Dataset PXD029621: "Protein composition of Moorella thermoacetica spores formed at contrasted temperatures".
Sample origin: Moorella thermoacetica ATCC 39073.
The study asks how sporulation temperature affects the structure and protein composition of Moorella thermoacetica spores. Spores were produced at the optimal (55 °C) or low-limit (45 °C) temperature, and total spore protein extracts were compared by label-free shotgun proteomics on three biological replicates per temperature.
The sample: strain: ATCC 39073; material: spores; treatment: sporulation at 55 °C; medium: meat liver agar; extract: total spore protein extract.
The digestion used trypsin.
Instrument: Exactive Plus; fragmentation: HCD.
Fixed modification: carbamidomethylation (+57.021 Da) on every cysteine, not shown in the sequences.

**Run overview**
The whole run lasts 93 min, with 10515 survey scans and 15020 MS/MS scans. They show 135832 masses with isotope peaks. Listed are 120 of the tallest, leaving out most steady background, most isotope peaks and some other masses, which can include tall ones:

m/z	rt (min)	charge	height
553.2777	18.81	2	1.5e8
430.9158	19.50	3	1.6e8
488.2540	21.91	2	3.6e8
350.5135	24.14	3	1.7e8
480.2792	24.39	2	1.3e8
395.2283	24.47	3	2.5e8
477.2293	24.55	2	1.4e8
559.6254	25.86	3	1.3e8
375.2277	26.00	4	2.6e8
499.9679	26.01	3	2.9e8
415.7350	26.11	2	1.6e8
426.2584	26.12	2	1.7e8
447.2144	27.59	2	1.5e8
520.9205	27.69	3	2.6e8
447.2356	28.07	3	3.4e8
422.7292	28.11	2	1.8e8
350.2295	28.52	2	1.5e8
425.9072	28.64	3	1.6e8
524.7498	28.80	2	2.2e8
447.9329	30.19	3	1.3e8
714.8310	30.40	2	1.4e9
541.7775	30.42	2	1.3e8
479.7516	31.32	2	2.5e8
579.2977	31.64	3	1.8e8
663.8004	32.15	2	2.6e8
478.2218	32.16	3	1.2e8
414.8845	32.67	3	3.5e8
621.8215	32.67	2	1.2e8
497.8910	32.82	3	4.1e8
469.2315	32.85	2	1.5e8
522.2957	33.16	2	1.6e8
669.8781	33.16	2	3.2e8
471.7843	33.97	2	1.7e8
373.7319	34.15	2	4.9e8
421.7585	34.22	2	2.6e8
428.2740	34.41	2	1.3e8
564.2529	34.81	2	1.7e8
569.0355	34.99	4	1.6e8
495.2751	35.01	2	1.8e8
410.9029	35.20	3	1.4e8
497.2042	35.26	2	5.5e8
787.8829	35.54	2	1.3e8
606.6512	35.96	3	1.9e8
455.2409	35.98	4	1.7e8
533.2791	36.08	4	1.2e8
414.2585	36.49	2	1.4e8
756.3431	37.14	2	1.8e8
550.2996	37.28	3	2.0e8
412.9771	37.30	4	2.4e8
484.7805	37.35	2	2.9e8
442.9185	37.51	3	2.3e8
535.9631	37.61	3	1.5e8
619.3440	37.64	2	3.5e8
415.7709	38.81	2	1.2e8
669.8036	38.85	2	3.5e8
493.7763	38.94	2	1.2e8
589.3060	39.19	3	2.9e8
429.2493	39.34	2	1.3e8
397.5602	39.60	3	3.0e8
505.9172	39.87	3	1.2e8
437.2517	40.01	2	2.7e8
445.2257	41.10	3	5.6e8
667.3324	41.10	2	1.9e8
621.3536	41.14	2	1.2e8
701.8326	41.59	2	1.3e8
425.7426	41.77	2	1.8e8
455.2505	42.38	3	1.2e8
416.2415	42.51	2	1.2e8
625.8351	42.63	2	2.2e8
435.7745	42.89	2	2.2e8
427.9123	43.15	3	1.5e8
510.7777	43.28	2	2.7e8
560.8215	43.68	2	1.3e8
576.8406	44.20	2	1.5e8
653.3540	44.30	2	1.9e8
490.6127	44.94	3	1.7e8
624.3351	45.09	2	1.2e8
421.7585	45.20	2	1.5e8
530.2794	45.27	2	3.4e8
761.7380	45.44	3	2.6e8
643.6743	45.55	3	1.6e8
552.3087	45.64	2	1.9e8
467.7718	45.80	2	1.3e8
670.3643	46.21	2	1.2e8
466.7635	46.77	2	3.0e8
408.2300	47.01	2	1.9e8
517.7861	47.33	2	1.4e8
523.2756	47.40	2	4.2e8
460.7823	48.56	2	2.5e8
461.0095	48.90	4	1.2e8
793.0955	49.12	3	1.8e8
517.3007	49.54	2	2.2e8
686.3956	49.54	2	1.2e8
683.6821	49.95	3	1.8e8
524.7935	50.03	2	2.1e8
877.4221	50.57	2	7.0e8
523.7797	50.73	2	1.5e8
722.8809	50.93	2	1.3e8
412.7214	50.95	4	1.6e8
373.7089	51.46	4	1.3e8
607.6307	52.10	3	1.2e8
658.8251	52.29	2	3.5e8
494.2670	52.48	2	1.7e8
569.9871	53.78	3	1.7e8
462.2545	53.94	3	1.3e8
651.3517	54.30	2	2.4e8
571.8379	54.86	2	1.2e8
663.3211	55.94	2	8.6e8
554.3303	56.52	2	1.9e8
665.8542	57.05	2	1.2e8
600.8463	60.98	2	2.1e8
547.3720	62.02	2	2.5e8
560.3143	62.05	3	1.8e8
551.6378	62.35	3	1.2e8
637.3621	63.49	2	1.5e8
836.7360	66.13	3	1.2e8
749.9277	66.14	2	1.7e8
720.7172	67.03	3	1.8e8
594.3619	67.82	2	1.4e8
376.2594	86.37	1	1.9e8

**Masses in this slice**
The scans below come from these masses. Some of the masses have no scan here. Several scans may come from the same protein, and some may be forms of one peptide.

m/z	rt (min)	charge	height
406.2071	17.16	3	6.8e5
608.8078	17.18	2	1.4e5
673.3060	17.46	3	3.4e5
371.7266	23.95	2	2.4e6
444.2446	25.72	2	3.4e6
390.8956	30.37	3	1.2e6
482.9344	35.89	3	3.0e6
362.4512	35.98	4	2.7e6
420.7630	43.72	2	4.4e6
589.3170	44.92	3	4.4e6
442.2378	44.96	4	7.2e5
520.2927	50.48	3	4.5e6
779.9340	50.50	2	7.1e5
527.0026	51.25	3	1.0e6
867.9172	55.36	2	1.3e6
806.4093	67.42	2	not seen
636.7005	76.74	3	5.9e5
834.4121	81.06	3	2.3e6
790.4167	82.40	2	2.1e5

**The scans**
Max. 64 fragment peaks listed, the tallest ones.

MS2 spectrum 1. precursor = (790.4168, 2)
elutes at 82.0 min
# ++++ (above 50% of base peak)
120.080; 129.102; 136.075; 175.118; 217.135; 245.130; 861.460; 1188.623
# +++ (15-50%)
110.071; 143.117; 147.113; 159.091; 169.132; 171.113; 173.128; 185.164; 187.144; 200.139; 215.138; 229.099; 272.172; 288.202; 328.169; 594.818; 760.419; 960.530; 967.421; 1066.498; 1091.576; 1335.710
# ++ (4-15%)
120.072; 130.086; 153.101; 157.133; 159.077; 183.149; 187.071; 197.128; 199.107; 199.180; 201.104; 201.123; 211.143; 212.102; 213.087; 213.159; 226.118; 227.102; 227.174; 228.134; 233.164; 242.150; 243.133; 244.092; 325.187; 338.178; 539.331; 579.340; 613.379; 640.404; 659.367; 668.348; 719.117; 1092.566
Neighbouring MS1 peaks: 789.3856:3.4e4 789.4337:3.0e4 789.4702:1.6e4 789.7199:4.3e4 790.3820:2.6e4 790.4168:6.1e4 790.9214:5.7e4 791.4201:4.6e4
What each peak is: 175.118 is y1+ +R, 288.202 is y2+ +I, 659.367 is y5+ +LEE, 760.419 is y6+ +T, 861.460 is y7+ +T, 960.530 is y8+ +V, 1091.576 is y9+ +M, 1188.623 is y10+ +P, 594.818 is y10++, 1335.710 is y11+ +F, 668.348 is y11++, 245.130 is b2+ +LM, 217.135 is a2+, 173.128 is int(VT-CO), 187.144 is int(TL-CO), 197.128 is int(TL-H2O), 201.104 is int(PM-CO), 201.123 is int(VT), 215.138 is int(TL), 229.099 is int(PM), 243.133 is int(LE), 328.169 is int(PMV), 120.080 is immonium F
Best candidate: LMFPMVTTLEEIR - 98%
Source protein: Phosphoenolpyruvate-protein phosphotransferase (Moth_0016, Q2RMI3)

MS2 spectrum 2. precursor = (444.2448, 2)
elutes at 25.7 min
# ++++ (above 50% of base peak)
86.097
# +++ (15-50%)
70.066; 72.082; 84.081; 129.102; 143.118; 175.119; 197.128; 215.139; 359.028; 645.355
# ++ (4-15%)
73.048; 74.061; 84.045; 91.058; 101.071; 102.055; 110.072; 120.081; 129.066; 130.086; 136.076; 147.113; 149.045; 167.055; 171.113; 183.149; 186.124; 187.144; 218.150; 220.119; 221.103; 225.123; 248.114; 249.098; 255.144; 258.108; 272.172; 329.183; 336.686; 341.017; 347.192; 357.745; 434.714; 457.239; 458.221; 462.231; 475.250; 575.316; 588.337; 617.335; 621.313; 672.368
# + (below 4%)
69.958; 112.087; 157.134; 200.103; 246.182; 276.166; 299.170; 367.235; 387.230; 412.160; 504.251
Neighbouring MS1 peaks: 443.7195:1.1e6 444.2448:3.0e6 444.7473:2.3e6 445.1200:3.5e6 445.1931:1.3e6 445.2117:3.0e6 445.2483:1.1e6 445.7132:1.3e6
What each peak is: 147.113 is y1+ +K, 218.150 is y2+ +A, 347.192 is y3+ +E, 475.250 is y4+ +Q, 588.337 is y5+ +L, 645.355 is y6+ +G, 129.102 is y1-H2O+, 130.086 is y1-NH3+, 329.183 is y3-H2O+, 457.239 is y4-H2O+, 458.221 is y4-NH3+, 225.123 is b2-H2O+, 102.055 is a1+, 215.139 is a2+, 299.170 is int(GLQ), 84.045 is immonium E-H2O, 84.081 is immonium K-NH3, 86.097 is immonium L/I, 101.071 is immonium Q
Best candidate: EIGLQEAK - 99%
Source protein: Phosphoenolpyruvate-protein phosphotransferase (Moth_0016, Q2RMI3)

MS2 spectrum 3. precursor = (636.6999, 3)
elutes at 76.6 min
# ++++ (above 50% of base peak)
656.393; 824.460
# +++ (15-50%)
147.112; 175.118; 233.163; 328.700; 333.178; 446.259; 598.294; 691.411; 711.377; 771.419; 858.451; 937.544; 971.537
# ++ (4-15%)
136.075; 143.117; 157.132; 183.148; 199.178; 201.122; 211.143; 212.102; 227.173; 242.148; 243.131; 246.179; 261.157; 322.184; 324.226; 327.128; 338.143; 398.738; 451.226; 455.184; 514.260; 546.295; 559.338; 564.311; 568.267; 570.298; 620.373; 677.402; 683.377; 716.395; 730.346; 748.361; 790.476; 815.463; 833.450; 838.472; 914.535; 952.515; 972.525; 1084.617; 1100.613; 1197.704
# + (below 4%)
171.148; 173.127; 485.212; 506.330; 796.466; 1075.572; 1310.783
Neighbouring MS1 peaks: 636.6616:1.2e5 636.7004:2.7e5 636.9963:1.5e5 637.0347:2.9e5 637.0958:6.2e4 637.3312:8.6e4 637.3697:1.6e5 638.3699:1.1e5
What each peak is: 147.112 is y1+ +K, 333.178 is y3+ +GE, 446.259 is y4+ +L, 559.338 is y5+ +L, 656.393 is y6+ +P, 328.700 is y6++, 771.419 is y7+ +D, 858.451 is y8+ +S, 971.537 is y9+ +L, 1084.617 is y10+ +L, 1197.704 is y11+ +L, 1310.783 is y12+ +L, 261.157 is b2+ +IF, 598.294 is b5+ +EAH, 711.377 is b6+ +L, 824.460 is b7+ +L, 937.544 is b8+ +L, 815.463 is y15-H2O++, 233.163 is a2+, 570.298 is a5+, 796.466 is a7+, 173.127 is int(LS-CO), 183.148 is int(PL-CO), 199.178 is int(LL-CO), 201.122 is int(LS), 211.143 is int(PL), 227.173 is int(LL), 322.184 is int(AHL), 324.226 is int(PLL), 338.143 is int(EAH), 451.226 is int(EAHL), 485.212 is int(FEAH)
Best candidate: IFEAHLLLLSDPLLGEK - 99%
Source protein: Phosphoenolpyruvate-protein phosphotransferase (Moth_0016, Q2RMI3)
Probably mixed in: AGIPNDQLM[Oxidation]NFANFLVK, charge 3, m/z 636.66; its peaks: 242.148 is b3+, 246.179 is y2+, 506.330 is y4+, 568.267 is b6+, 620.373 is y5+, 691.411 is y6+, 838.472 is y7+, 952.515 is y8+

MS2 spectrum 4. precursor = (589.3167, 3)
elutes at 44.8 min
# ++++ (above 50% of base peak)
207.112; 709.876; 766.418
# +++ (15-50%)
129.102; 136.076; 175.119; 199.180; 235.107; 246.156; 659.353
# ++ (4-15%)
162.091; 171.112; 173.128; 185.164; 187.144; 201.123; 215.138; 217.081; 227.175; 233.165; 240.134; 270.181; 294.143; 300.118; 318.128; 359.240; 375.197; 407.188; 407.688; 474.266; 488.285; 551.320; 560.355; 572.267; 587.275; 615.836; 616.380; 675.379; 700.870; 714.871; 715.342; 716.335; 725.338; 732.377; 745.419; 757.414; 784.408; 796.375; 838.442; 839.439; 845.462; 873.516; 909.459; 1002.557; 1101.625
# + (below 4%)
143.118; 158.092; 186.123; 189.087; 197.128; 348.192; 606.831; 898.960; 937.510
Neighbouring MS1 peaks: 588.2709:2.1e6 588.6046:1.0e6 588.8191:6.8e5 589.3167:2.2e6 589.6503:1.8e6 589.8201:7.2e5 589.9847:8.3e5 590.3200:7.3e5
What each peak is: 175.119 is y1+ +R, 246.156 is y2+ +A, 359.240 is y3+ +L, 488.285 is y4+ +E, 616.380 is y5+ +K, 745.419 is y6+ +E, 873.516 is y7+ +K, 1002.557 is y8+ +E, 1101.625 is y9+ +V, 551.320 is y9++, 615.836 is y10++ +E, 659.353 is y11++ +S, 709.876 is y12++ +T, 766.418 is y13++ +L, 235.107 is b2+ +SF, 348.192 is b3+ +L, 158.092 is y1-NH3+, 606.831 is y10-H2O++, 700.870 is y12-H2O++, 757.414 is y13-H2O++, 207.112 is a2+, 187.144 is int(LT-CO), 189.087 is int(TS), 197.128 is int(LT-H2O), 215.138 is int(LT), 217.081 is int(SE), 300.118 is int(TSE-H2O), 318.128 is int(TSE)
Best candidate: SFLTSEVEKEKELAR - 99%
Source protein: Phosphoenolpyruvate-protein phosphotransferase (Moth_0016, Q2RMI3)

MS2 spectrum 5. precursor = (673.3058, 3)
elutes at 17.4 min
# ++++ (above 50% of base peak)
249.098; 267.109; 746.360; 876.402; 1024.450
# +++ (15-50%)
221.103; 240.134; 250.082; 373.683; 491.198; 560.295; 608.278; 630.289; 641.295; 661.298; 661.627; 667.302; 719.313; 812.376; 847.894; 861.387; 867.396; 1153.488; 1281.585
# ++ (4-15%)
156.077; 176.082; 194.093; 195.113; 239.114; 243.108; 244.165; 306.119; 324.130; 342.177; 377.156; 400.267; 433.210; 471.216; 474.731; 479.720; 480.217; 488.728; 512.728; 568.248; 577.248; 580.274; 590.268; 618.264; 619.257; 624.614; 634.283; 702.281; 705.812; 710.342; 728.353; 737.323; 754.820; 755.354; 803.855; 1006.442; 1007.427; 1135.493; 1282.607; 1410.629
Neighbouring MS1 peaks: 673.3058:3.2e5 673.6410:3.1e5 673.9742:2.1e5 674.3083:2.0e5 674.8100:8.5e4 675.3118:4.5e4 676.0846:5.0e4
What each peak is: no assignments
Best candidate: no peptide assigned

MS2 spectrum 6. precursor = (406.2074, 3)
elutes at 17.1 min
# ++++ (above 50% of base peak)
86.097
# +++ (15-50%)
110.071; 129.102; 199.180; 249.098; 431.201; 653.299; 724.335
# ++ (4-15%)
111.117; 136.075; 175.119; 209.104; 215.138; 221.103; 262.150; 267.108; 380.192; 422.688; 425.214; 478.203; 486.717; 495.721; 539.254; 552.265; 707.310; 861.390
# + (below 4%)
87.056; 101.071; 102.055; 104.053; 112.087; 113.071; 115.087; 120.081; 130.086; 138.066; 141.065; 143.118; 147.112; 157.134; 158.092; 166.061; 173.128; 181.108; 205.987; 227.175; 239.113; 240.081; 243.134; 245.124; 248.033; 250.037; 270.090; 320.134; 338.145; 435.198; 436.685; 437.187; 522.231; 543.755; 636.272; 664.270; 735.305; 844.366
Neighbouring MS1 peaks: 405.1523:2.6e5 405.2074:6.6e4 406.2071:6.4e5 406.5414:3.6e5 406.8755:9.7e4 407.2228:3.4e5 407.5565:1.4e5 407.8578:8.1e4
What each peak is: 175.119 is y1+ +R, 262.150 is y2+ +S, 425.214 is y3+ +Y, 539.254 is y4+ +N, 653.299 is y5+ +N, 724.335 is y6+ +A, 861.390 is y7+ +H, 431.201 is y7++, 495.721 is y8++ +E, 552.265 is y9++ +I, 227.175 is b2+ +LI, 158.092 is y1-NH3+, 245.124 is y2-NH3+, 522.231 is y4-NH3+, 636.272 is y5-NH3+, 707.310 is y6-NH3+, 844.366 is y7-NH3+, 422.688 is y7-NH3++, 486.717 is y8-H2O++, 543.755 is y9-NH3++, 199.180 is a2+, 181.108 is int(HA-CO), 209.104 is int(HA), 215.138 is int(IE-CO), 239.113 is int(EH-CO), 243.134 is int(IE), 249.098 is int(EH-H2O), 267.108 is int(EH), 320.134 is int(EHA-H2O), 338.145 is int(EHA), 380.192 is int(IEH), 437.187 is int(HANN), 86.097 is immonium L/I, 87.056 is immonium N, 102.055 is immonium E, 110.071 is immonium H, 112.087 is immonium R-NH3, 136.075 is immonium Y
Best candidate: LIEHANNYSR - 99%
Source protein: Phosphoenolpyruvate-protein phosphotransferase (Moth_0016, Q2RMI3)

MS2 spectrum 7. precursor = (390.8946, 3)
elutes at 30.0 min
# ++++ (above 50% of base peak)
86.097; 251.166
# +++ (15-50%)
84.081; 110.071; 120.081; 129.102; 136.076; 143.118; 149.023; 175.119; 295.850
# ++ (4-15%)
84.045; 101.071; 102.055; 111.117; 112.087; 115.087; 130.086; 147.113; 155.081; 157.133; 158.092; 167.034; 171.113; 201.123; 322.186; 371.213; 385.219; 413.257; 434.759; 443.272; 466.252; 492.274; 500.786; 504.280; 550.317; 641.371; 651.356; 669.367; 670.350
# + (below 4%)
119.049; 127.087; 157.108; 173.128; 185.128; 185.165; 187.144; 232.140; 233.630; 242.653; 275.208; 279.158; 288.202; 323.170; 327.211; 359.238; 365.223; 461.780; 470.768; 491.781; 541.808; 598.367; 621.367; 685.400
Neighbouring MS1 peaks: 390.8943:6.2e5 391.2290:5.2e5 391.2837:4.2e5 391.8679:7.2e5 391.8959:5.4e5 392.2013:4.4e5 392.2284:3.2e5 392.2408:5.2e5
What each peak is: 175.119 is y1+ +R, 251.166 is y4++ +IGR, 443.272 is y7++ +IRD, 295.850 is y7+++, 500.786 is y8++ +D, 550.317 is y9++ +V, 171.113 is b2+ +AV, 670.350 is b6+, 157.108 is y1-H2O+, 158.092 is y1-NH3+, 371.213 is y3-NH3+, 242.653 is y4-NH3++, 434.759 is y7-NH3++, 491.781 is y8-H2O++, 492.274 is y8-NH3++, 541.808 is y9-NH3++, 143.118 is a2+, 385.219 is precursor-NH3+++, 327.211 is int(IGR), 86.097 is immonium L/I, 112.087 is immonium R-NH3
Best candidate: AVDIRDIGRR - 99%
Source protein: Phosphoenolpyruvate-protein phosphotransferase (Moth_0016, Q2RMI3)

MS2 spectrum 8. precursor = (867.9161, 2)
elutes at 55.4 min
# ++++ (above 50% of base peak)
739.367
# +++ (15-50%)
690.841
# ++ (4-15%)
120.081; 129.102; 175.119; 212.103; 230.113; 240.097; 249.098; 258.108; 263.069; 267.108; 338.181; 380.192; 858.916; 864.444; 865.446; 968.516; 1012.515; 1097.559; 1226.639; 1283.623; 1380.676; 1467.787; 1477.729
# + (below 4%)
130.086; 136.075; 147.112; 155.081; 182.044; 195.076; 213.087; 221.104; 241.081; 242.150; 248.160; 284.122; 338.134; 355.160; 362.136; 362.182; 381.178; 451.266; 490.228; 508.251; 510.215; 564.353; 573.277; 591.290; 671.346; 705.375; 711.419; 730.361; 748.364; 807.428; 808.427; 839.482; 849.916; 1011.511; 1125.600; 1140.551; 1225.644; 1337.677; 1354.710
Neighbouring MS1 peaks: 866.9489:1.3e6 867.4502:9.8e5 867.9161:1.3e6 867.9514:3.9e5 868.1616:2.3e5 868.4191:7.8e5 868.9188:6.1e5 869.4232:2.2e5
What each peak is: 175.119 is y1+ +R, 338.181 is y2+ +Y, 451.266 is y3+ +I, 564.353 is y4+ +L, 711.419 is y5+ +F, 839.482 is y6+ +Q, 968.516 is y7+ +E, 1097.559 is y8+ +E, 1283.623 is y10+ +GE, 1380.676 is y11+ +P, 690.841 is y11++, 1477.729 is y12+ +P, 739.367 is y12++, 258.108 is b2+ +QE, 355.160 is b3+ +P, 730.361 is y12-H2O++, 240.097 is b2-H2O+, 241.081 is b2-NH3+, 338.134 is b3-NH3+, 230.113 is a2+, 858.916 is precursor-H2O++, 155.081 is int(PG), 284.122 is int(PGE), 381.178 is int(EPPG), 510.215 is int(PPGEE), 120.081 is immonium F, 136.075 is immonium Y
Best candidate: QEPPGEEEQFLIYR - 99%
Source protein: Phosphoenolpyruvate-protein phosphotransferase (Moth_0016, Q2RMI3)
Probably mixed in: EHLQTLFGPGYELTK, charge 2, m/z 866.95; its peaks: 147.112 is y1+, 248.160 is y2+, 267.108 is b2+, 380.192 is b3+, 508.251 is b4+, 807.428 is y7+, 864.444 is y8+, 1011.511 is y9+, 1225.644 is y11+

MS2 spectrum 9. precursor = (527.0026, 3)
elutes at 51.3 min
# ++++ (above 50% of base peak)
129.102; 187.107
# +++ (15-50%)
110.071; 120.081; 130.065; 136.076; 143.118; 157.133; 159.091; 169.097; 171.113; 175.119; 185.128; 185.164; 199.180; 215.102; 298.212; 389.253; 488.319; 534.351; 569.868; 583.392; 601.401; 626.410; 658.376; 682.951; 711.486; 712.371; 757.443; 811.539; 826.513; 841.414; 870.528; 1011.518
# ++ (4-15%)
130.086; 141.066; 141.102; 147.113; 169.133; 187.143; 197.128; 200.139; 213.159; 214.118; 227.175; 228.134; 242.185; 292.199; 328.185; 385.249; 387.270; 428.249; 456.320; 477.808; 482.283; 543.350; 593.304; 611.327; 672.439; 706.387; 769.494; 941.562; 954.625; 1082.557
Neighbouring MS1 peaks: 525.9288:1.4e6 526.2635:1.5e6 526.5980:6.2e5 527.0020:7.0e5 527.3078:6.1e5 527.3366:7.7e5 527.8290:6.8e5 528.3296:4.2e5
What each peak is: 175.119 is y1+ +R, 387.270 is y3+ +IV, 583.392 is y5+ +PV, 292.199 is y5++, 711.486 is y6+ +K, 826.513 is y7+ +D, 477.808 is y8++ +K, 534.351 is y9++ +L, 569.868 is y10++ +A, 626.410 is y11++ +L, 682.951 is y12++ +L, 215.102 is b2+ +DV, 328.185 is b3+ +L, 187.107 is a2+, 428.249 is int(ALKD)
Best candidate: DVLLALKDKPVIVR - 99%
Source protein: Phosphoenolpyruvate-protein phosphotransferase (Moth_0016, Q2RMI3)
Probably mixed in: IALVDSPLVK, charge 2, m/z 527.83; its peaks: 147.113 is y1+, 185.128 is b2+, 298.212 is b3+, 456.320 is y4+, 543.350 is y5+, 658.376 is y6+, 757.443 is y7+, 870.528 is y8+, 941.562 is y9+

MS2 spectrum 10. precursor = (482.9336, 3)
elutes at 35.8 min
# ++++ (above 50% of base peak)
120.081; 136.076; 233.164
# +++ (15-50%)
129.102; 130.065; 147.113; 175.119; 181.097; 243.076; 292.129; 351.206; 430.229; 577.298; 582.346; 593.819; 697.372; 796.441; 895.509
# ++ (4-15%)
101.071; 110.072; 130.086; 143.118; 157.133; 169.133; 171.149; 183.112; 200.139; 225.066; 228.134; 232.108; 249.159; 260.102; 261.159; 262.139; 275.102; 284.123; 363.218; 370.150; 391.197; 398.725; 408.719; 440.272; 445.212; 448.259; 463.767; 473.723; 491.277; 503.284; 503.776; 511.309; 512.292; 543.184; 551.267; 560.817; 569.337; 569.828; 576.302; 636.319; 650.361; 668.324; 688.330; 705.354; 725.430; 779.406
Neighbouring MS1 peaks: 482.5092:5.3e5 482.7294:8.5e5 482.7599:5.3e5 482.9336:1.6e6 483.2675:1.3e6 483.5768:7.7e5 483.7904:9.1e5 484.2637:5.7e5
What each peak is: 147.113 is y1+ +K, 440.272 is y3+ +HR, 511.309 is y4+ +A, 582.346 is y5+ +A, 697.372 is y6+ +D, 796.441 is y7+ +V, 398.725 is y7++, 895.509 is y8+ +V, 448.259 is y8++, 512.292 is y9++ +Q, 593.819 is y10++ +Y, 650.361 is y11++ +I, 261.159 is b2+ +FI, 129.102 is y1-H2O+, 130.086 is y1-NH3+, 503.284 is y9-H2O++, 503.776 is y9-NH3++, 233.164 is a2+, 200.139 is int(QV-CO), 228.134 is int(QV), 292.129 is int(YQ), 391.197 is int(YQV), 101.071 is immonium Q, 110.072 is immonium H, 120.081 is immonium F, 136.076 is immonium Y
Best candidate: FIYQVVDAAHRK - 99%
Source protein: Phosphoenolpyruvate-protein phosphotransferase (Moth_0016, Q2RMI3)

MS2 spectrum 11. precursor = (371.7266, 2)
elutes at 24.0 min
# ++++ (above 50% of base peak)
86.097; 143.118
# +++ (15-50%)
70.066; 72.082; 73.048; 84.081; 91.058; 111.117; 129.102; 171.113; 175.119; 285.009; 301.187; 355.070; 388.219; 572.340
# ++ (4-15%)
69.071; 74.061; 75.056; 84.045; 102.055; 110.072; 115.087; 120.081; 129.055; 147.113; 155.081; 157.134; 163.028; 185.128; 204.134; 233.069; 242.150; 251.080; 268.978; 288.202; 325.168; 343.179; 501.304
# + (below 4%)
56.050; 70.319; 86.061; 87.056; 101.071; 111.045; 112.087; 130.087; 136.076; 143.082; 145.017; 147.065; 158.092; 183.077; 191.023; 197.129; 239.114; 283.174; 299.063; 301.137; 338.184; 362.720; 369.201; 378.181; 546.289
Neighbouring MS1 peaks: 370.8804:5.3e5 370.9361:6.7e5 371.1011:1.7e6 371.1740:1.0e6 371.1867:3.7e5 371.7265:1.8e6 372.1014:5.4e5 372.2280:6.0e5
What each peak is: 147.113 is y1+ +K, 204.134 is y2+ +G, 301.187 is y3+ +P, 388.219 is y4+ +S, 501.304 is y5+ +I, 572.340 is y6+ +A, 171.113 is b2+ +GI, 242.150 is b3+ +A, 129.102 is y1-H2O+, 130.087 is y1-NH3+, 283.174 is y3-H2O+, 143.118 is a2+, 362.720 is precursor-H2O++, 155.081 is int(PG), 157.134 is int(IA-CO), 185.128 is int(IA), 70.066 is immonium P, 84.081 is immonium K-NH3, 86.097 is immonium L/I
Best candidate: GIAISPGK - 99%
Source protein: Phosphoenolpyruvate-protein phosphotransferase (Moth_0016, Q2RMI3)

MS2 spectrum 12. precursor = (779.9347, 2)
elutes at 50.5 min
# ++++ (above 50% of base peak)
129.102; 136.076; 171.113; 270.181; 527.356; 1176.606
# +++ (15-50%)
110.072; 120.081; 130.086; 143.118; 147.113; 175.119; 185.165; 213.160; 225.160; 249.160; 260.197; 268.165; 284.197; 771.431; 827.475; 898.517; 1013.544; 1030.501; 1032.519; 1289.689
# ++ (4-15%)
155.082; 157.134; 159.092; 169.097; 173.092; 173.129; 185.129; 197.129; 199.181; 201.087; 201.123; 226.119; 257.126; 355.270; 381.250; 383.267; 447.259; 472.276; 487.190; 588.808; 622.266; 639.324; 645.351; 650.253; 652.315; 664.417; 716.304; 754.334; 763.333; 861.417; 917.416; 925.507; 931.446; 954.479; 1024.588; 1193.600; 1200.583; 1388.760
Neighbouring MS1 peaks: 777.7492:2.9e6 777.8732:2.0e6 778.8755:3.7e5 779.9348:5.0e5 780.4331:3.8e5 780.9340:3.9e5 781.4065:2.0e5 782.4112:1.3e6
What each peak is: 147.113 is y1+ +K, 260.197 is y2+ +L, 527.356 is y5+ +PAV, 664.417 is y6+ +H, 827.475 is y7+ +Y, 898.517 is y8+ +A, 1013.544 is y9+ +D, 1176.606 is y10+ +Y, 588.808 is y10++, 1289.689 is y11+ +L, 645.351 is y11++, 1388.760 is y12+ +V, 171.113 is b2+ +VA, 270.181 is b3+ +V, 383.267 is b4+ +L, 1032.519 is b9+, 129.102 is y1-H2O+, 130.086 is y1-NH3+, 143.118 is a2+, 355.270 is a4+, 169.097 is int(PA), 185.165 is int(VL-CO), 213.160 is int(VL), 268.165 is int(PAV), 284.197 is int(AVL), 381.250 is int(PAVL), 447.259 is int(AVLY), 110.072 is immonium H, 136.076 is immonium Y
Best candidate: VAVLYDAYHPAVLK - 99%
Source protein: Phosphoenolpyruvate-protein phosphotransferase (Moth_0016, Q2RMI3)

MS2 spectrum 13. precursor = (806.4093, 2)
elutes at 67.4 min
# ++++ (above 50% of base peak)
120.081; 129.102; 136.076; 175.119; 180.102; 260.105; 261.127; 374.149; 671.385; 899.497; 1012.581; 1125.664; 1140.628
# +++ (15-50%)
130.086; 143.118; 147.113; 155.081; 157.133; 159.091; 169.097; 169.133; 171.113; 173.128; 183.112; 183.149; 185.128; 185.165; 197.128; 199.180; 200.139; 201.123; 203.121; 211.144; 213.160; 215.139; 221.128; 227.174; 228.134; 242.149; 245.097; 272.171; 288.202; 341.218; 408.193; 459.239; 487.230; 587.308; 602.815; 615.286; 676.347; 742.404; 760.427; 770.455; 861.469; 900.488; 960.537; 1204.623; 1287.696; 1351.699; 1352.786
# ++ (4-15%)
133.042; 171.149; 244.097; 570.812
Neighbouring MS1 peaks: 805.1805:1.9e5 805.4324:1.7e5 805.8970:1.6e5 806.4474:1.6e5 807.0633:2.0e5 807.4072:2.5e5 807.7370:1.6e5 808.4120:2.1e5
Compared with scan 1, this peptide measures about 31.99 Da heavier. Shared peaks include that scan's y1+, y2+, y6+, y7+ and y8+.
What each peak is: 175.119 is y1+ +R, 288.202 is y2+ +I, 760.427 is y6+, 861.469 is y7+ +T, 960.537 is y8+ +V, 1204.623 is y10+ +PM[Oxidation], 602.815 is y10++, 1351.699 is y11+ +F, 676.347 is y11++, 261.127 is b2+ +LM[Oxidation], 408.193 is b3+ +F, 742.404 is y6-H2O+, 1140.628 is y10-CH4SO+, 570.812 is y10-CH4SO++, 1287.696 is y11-CH4SO+, 197.128 is b2-CH4SO+, 487.230 is b4-H2O+, 120.081 is immonium F
Best candidate: LM[Oxidation]FPM[Oxidation]VTTLEEIR - 98%
Source protein: Phosphoenolpyruvate-protein phosphotransferase (Moth_0016, Q2RMI3)

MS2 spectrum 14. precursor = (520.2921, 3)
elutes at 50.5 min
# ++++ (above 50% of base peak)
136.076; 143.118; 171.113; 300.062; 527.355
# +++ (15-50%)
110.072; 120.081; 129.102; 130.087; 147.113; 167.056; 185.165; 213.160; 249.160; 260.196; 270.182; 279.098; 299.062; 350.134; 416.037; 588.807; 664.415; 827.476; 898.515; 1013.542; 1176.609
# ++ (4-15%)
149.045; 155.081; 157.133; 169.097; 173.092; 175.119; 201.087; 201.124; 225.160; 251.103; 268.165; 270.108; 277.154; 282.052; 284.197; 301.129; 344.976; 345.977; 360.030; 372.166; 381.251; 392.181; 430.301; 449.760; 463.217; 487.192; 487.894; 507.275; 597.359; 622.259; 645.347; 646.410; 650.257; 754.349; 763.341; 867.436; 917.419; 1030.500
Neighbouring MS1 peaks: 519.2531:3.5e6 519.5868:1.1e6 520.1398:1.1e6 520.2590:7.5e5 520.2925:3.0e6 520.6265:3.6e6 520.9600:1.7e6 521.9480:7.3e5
The same neutral mass as scan 12, at another charge and at about the same time. Shared peaks include that scan's y5+, y6+, y7+, y8+, y9+, y10+, y10++ and y11++.
What each peak is: 147.113 is y1+ +K, 260.196 is y2+ +L, 430.301 is y4+ +AV, 527.355 is y5+ +P, 664.415 is y6+ +H, 827.476 is y7+ +Y, 898.515 is y8+ +A, 449.760 is y8++, 1013.542 is y9+ +D, 507.275 is y9++, 1176.609 is y10+ +Y, 588.807 is y10++, 645.347 is y11++ +L, 171.113 is b2+ +VA, 270.182 is b3+ +V, 129.102 is y1-H2O+, 130.087 is y1-NH3+, 143.118 is a2+, 169.097 is int(PA), 185.165 is int(VL-CO), 213.160 is int(VL), 249.160 is int(LY-CO), 251.103 is int(YD-CO), 268.165 is int(PAV), 277.154 is int(LY), 279.098 is int(YD), 284.197 is int(AVL), 301.129 is int(YH), 350.134 is int(YDA), 372.166 is int(AYH), 381.251 is int(PAVL), 392.181 is int(LYD), 463.217 is int(LYDA), 487.192 is int(DAYH), 110.072 is immonium H, 136.076 is immonium Y
Best candidate: VAVLYDAYHPAVLK - 99%
Source protein: Phosphoenolpyruvate-protein phosphotransferase (Moth_0016, Q2RMI3)

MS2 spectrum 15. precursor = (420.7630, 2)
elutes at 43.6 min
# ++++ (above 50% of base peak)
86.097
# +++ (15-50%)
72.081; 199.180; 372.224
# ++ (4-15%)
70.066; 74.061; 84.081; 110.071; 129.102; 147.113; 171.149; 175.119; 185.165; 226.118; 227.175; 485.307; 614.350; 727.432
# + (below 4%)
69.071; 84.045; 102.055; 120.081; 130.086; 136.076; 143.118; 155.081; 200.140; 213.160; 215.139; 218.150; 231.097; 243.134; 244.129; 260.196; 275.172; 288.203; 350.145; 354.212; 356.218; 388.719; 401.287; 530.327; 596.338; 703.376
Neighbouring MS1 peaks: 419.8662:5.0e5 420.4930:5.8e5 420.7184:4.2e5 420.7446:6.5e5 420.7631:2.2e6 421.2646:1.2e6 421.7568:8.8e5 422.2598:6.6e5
What each peak is: 147.113 is y1+ +K, 218.150 is y2+ +A, 275.172 is y3+ +G, 372.224 is y4+ +P, 485.307 is y5+ +L, 614.350 is y6+ +E, 727.432 is y7+ +L, 227.175 is b2+ +LL, 356.218 is b3+ +E, 129.102 is y1-H2O+, 130.086 is y1-NH3+, 200.140 is y2-H2O+, 354.212 is y4-H2O+, 596.338 is y6-H2O+, 199.180 is a2+, 155.081 is int(PG), 215.139 is int(LE-CO), 226.118 is int(PGA), 243.134 is int(LE), 70.066 is immonium P, 84.045 is immonium E-H2O, 84.081 is immonium K-NH3, 86.097 is immonium L/I, 102.055 is immonium E
Best candidate: LLELPGAK - 99%
Source protein: Phosphoenolpyruvate-protein phosphotransferase (Moth_0016, Q2RMI3)

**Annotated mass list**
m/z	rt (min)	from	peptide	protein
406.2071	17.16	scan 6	LIEHANNYSR	Phosphoenolpyruvate-protein phosphotransferase (Q2RMI3)
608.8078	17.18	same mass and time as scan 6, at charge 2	LIEHANNYSR	Phosphoenolpyruvate-protein phosphotransferase (Q2RMI3)
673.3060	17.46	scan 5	unlabelled	-
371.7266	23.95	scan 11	GIAISPGK	Phosphoenolpyruvate-protein phosphotransferase (Q2RMI3)
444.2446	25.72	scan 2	EIGLQEAK	Phosphoenolpyruvate-protein phosphotransferase (Q2RMI3)
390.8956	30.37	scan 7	AVDIRDIGRR	Phosphoenolpyruvate-protein phosphotransferase (Q2RMI3)
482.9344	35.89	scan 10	FIYQVVDAAHRK	Phosphoenolpyruvate-protein phosphotransferase (Q2RMI3)
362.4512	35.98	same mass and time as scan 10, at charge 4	FIYQVVDAAHRK	Phosphoenolpyruvate-protein phosphotransferase (Q2RMI3)
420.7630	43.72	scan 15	LLELPGAK	Phosphoenolpyruvate-protein phosphotransferase (Q2RMI3)
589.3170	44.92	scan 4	SFLTSEVEKEKELAR	Phosphoenolpyruvate-protein phosphotransferase (Q2RMI3)
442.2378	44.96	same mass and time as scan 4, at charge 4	SFLTSEVEKEKELAR	Phosphoenolpyruvate-protein phosphotransferase (Q2RMI3)
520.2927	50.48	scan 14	VAVLYDAYHPAVLK	Phosphoenolpyruvate-protein phosphotransferase (Q2RMI3)
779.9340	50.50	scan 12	VAVLYDAYHPAVLK	Phosphoenolpyruvate-protein phosphotransferase (Q2RMI3)
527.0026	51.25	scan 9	DVLLALKDKPVIVR	Phosphoenolpyruvate-protein phosphotransferase (Q2RMI3)
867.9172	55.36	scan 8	QEPPGEEEQFLIYR	Phosphoenolpyruvate-protein phosphotransferase (Q2RMI3)
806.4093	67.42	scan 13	LM[Oxidation]FPM[Oxidation]VTTLEEIR	Phosphoenolpyruvate-protein phosphotransferase (Q2RMI3)
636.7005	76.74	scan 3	IFEAHLLLLSDPLLGEK	Phosphoenolpyruvate-protein phosphotransferase (Q2RMI3)
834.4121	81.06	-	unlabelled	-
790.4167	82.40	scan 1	LMFPMVTTLEEIR	Phosphoenolpyruvate-protein phosphotransferase (Q2RMI3)

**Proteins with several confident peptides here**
- Scans 1, 2, 3, 4, 6, 7, 8, 9, 10, 11, 12, 13, 14 and 15: 12 peptides of Phosphoenolpyruvate-protein phosphotransferase (Moth_0016, Q2RMI3). These scans cover residues 5-12, 20-44, 66-90, 129-138, 305-332, 388-400, 470-495 and 552-559 of its 569 residues.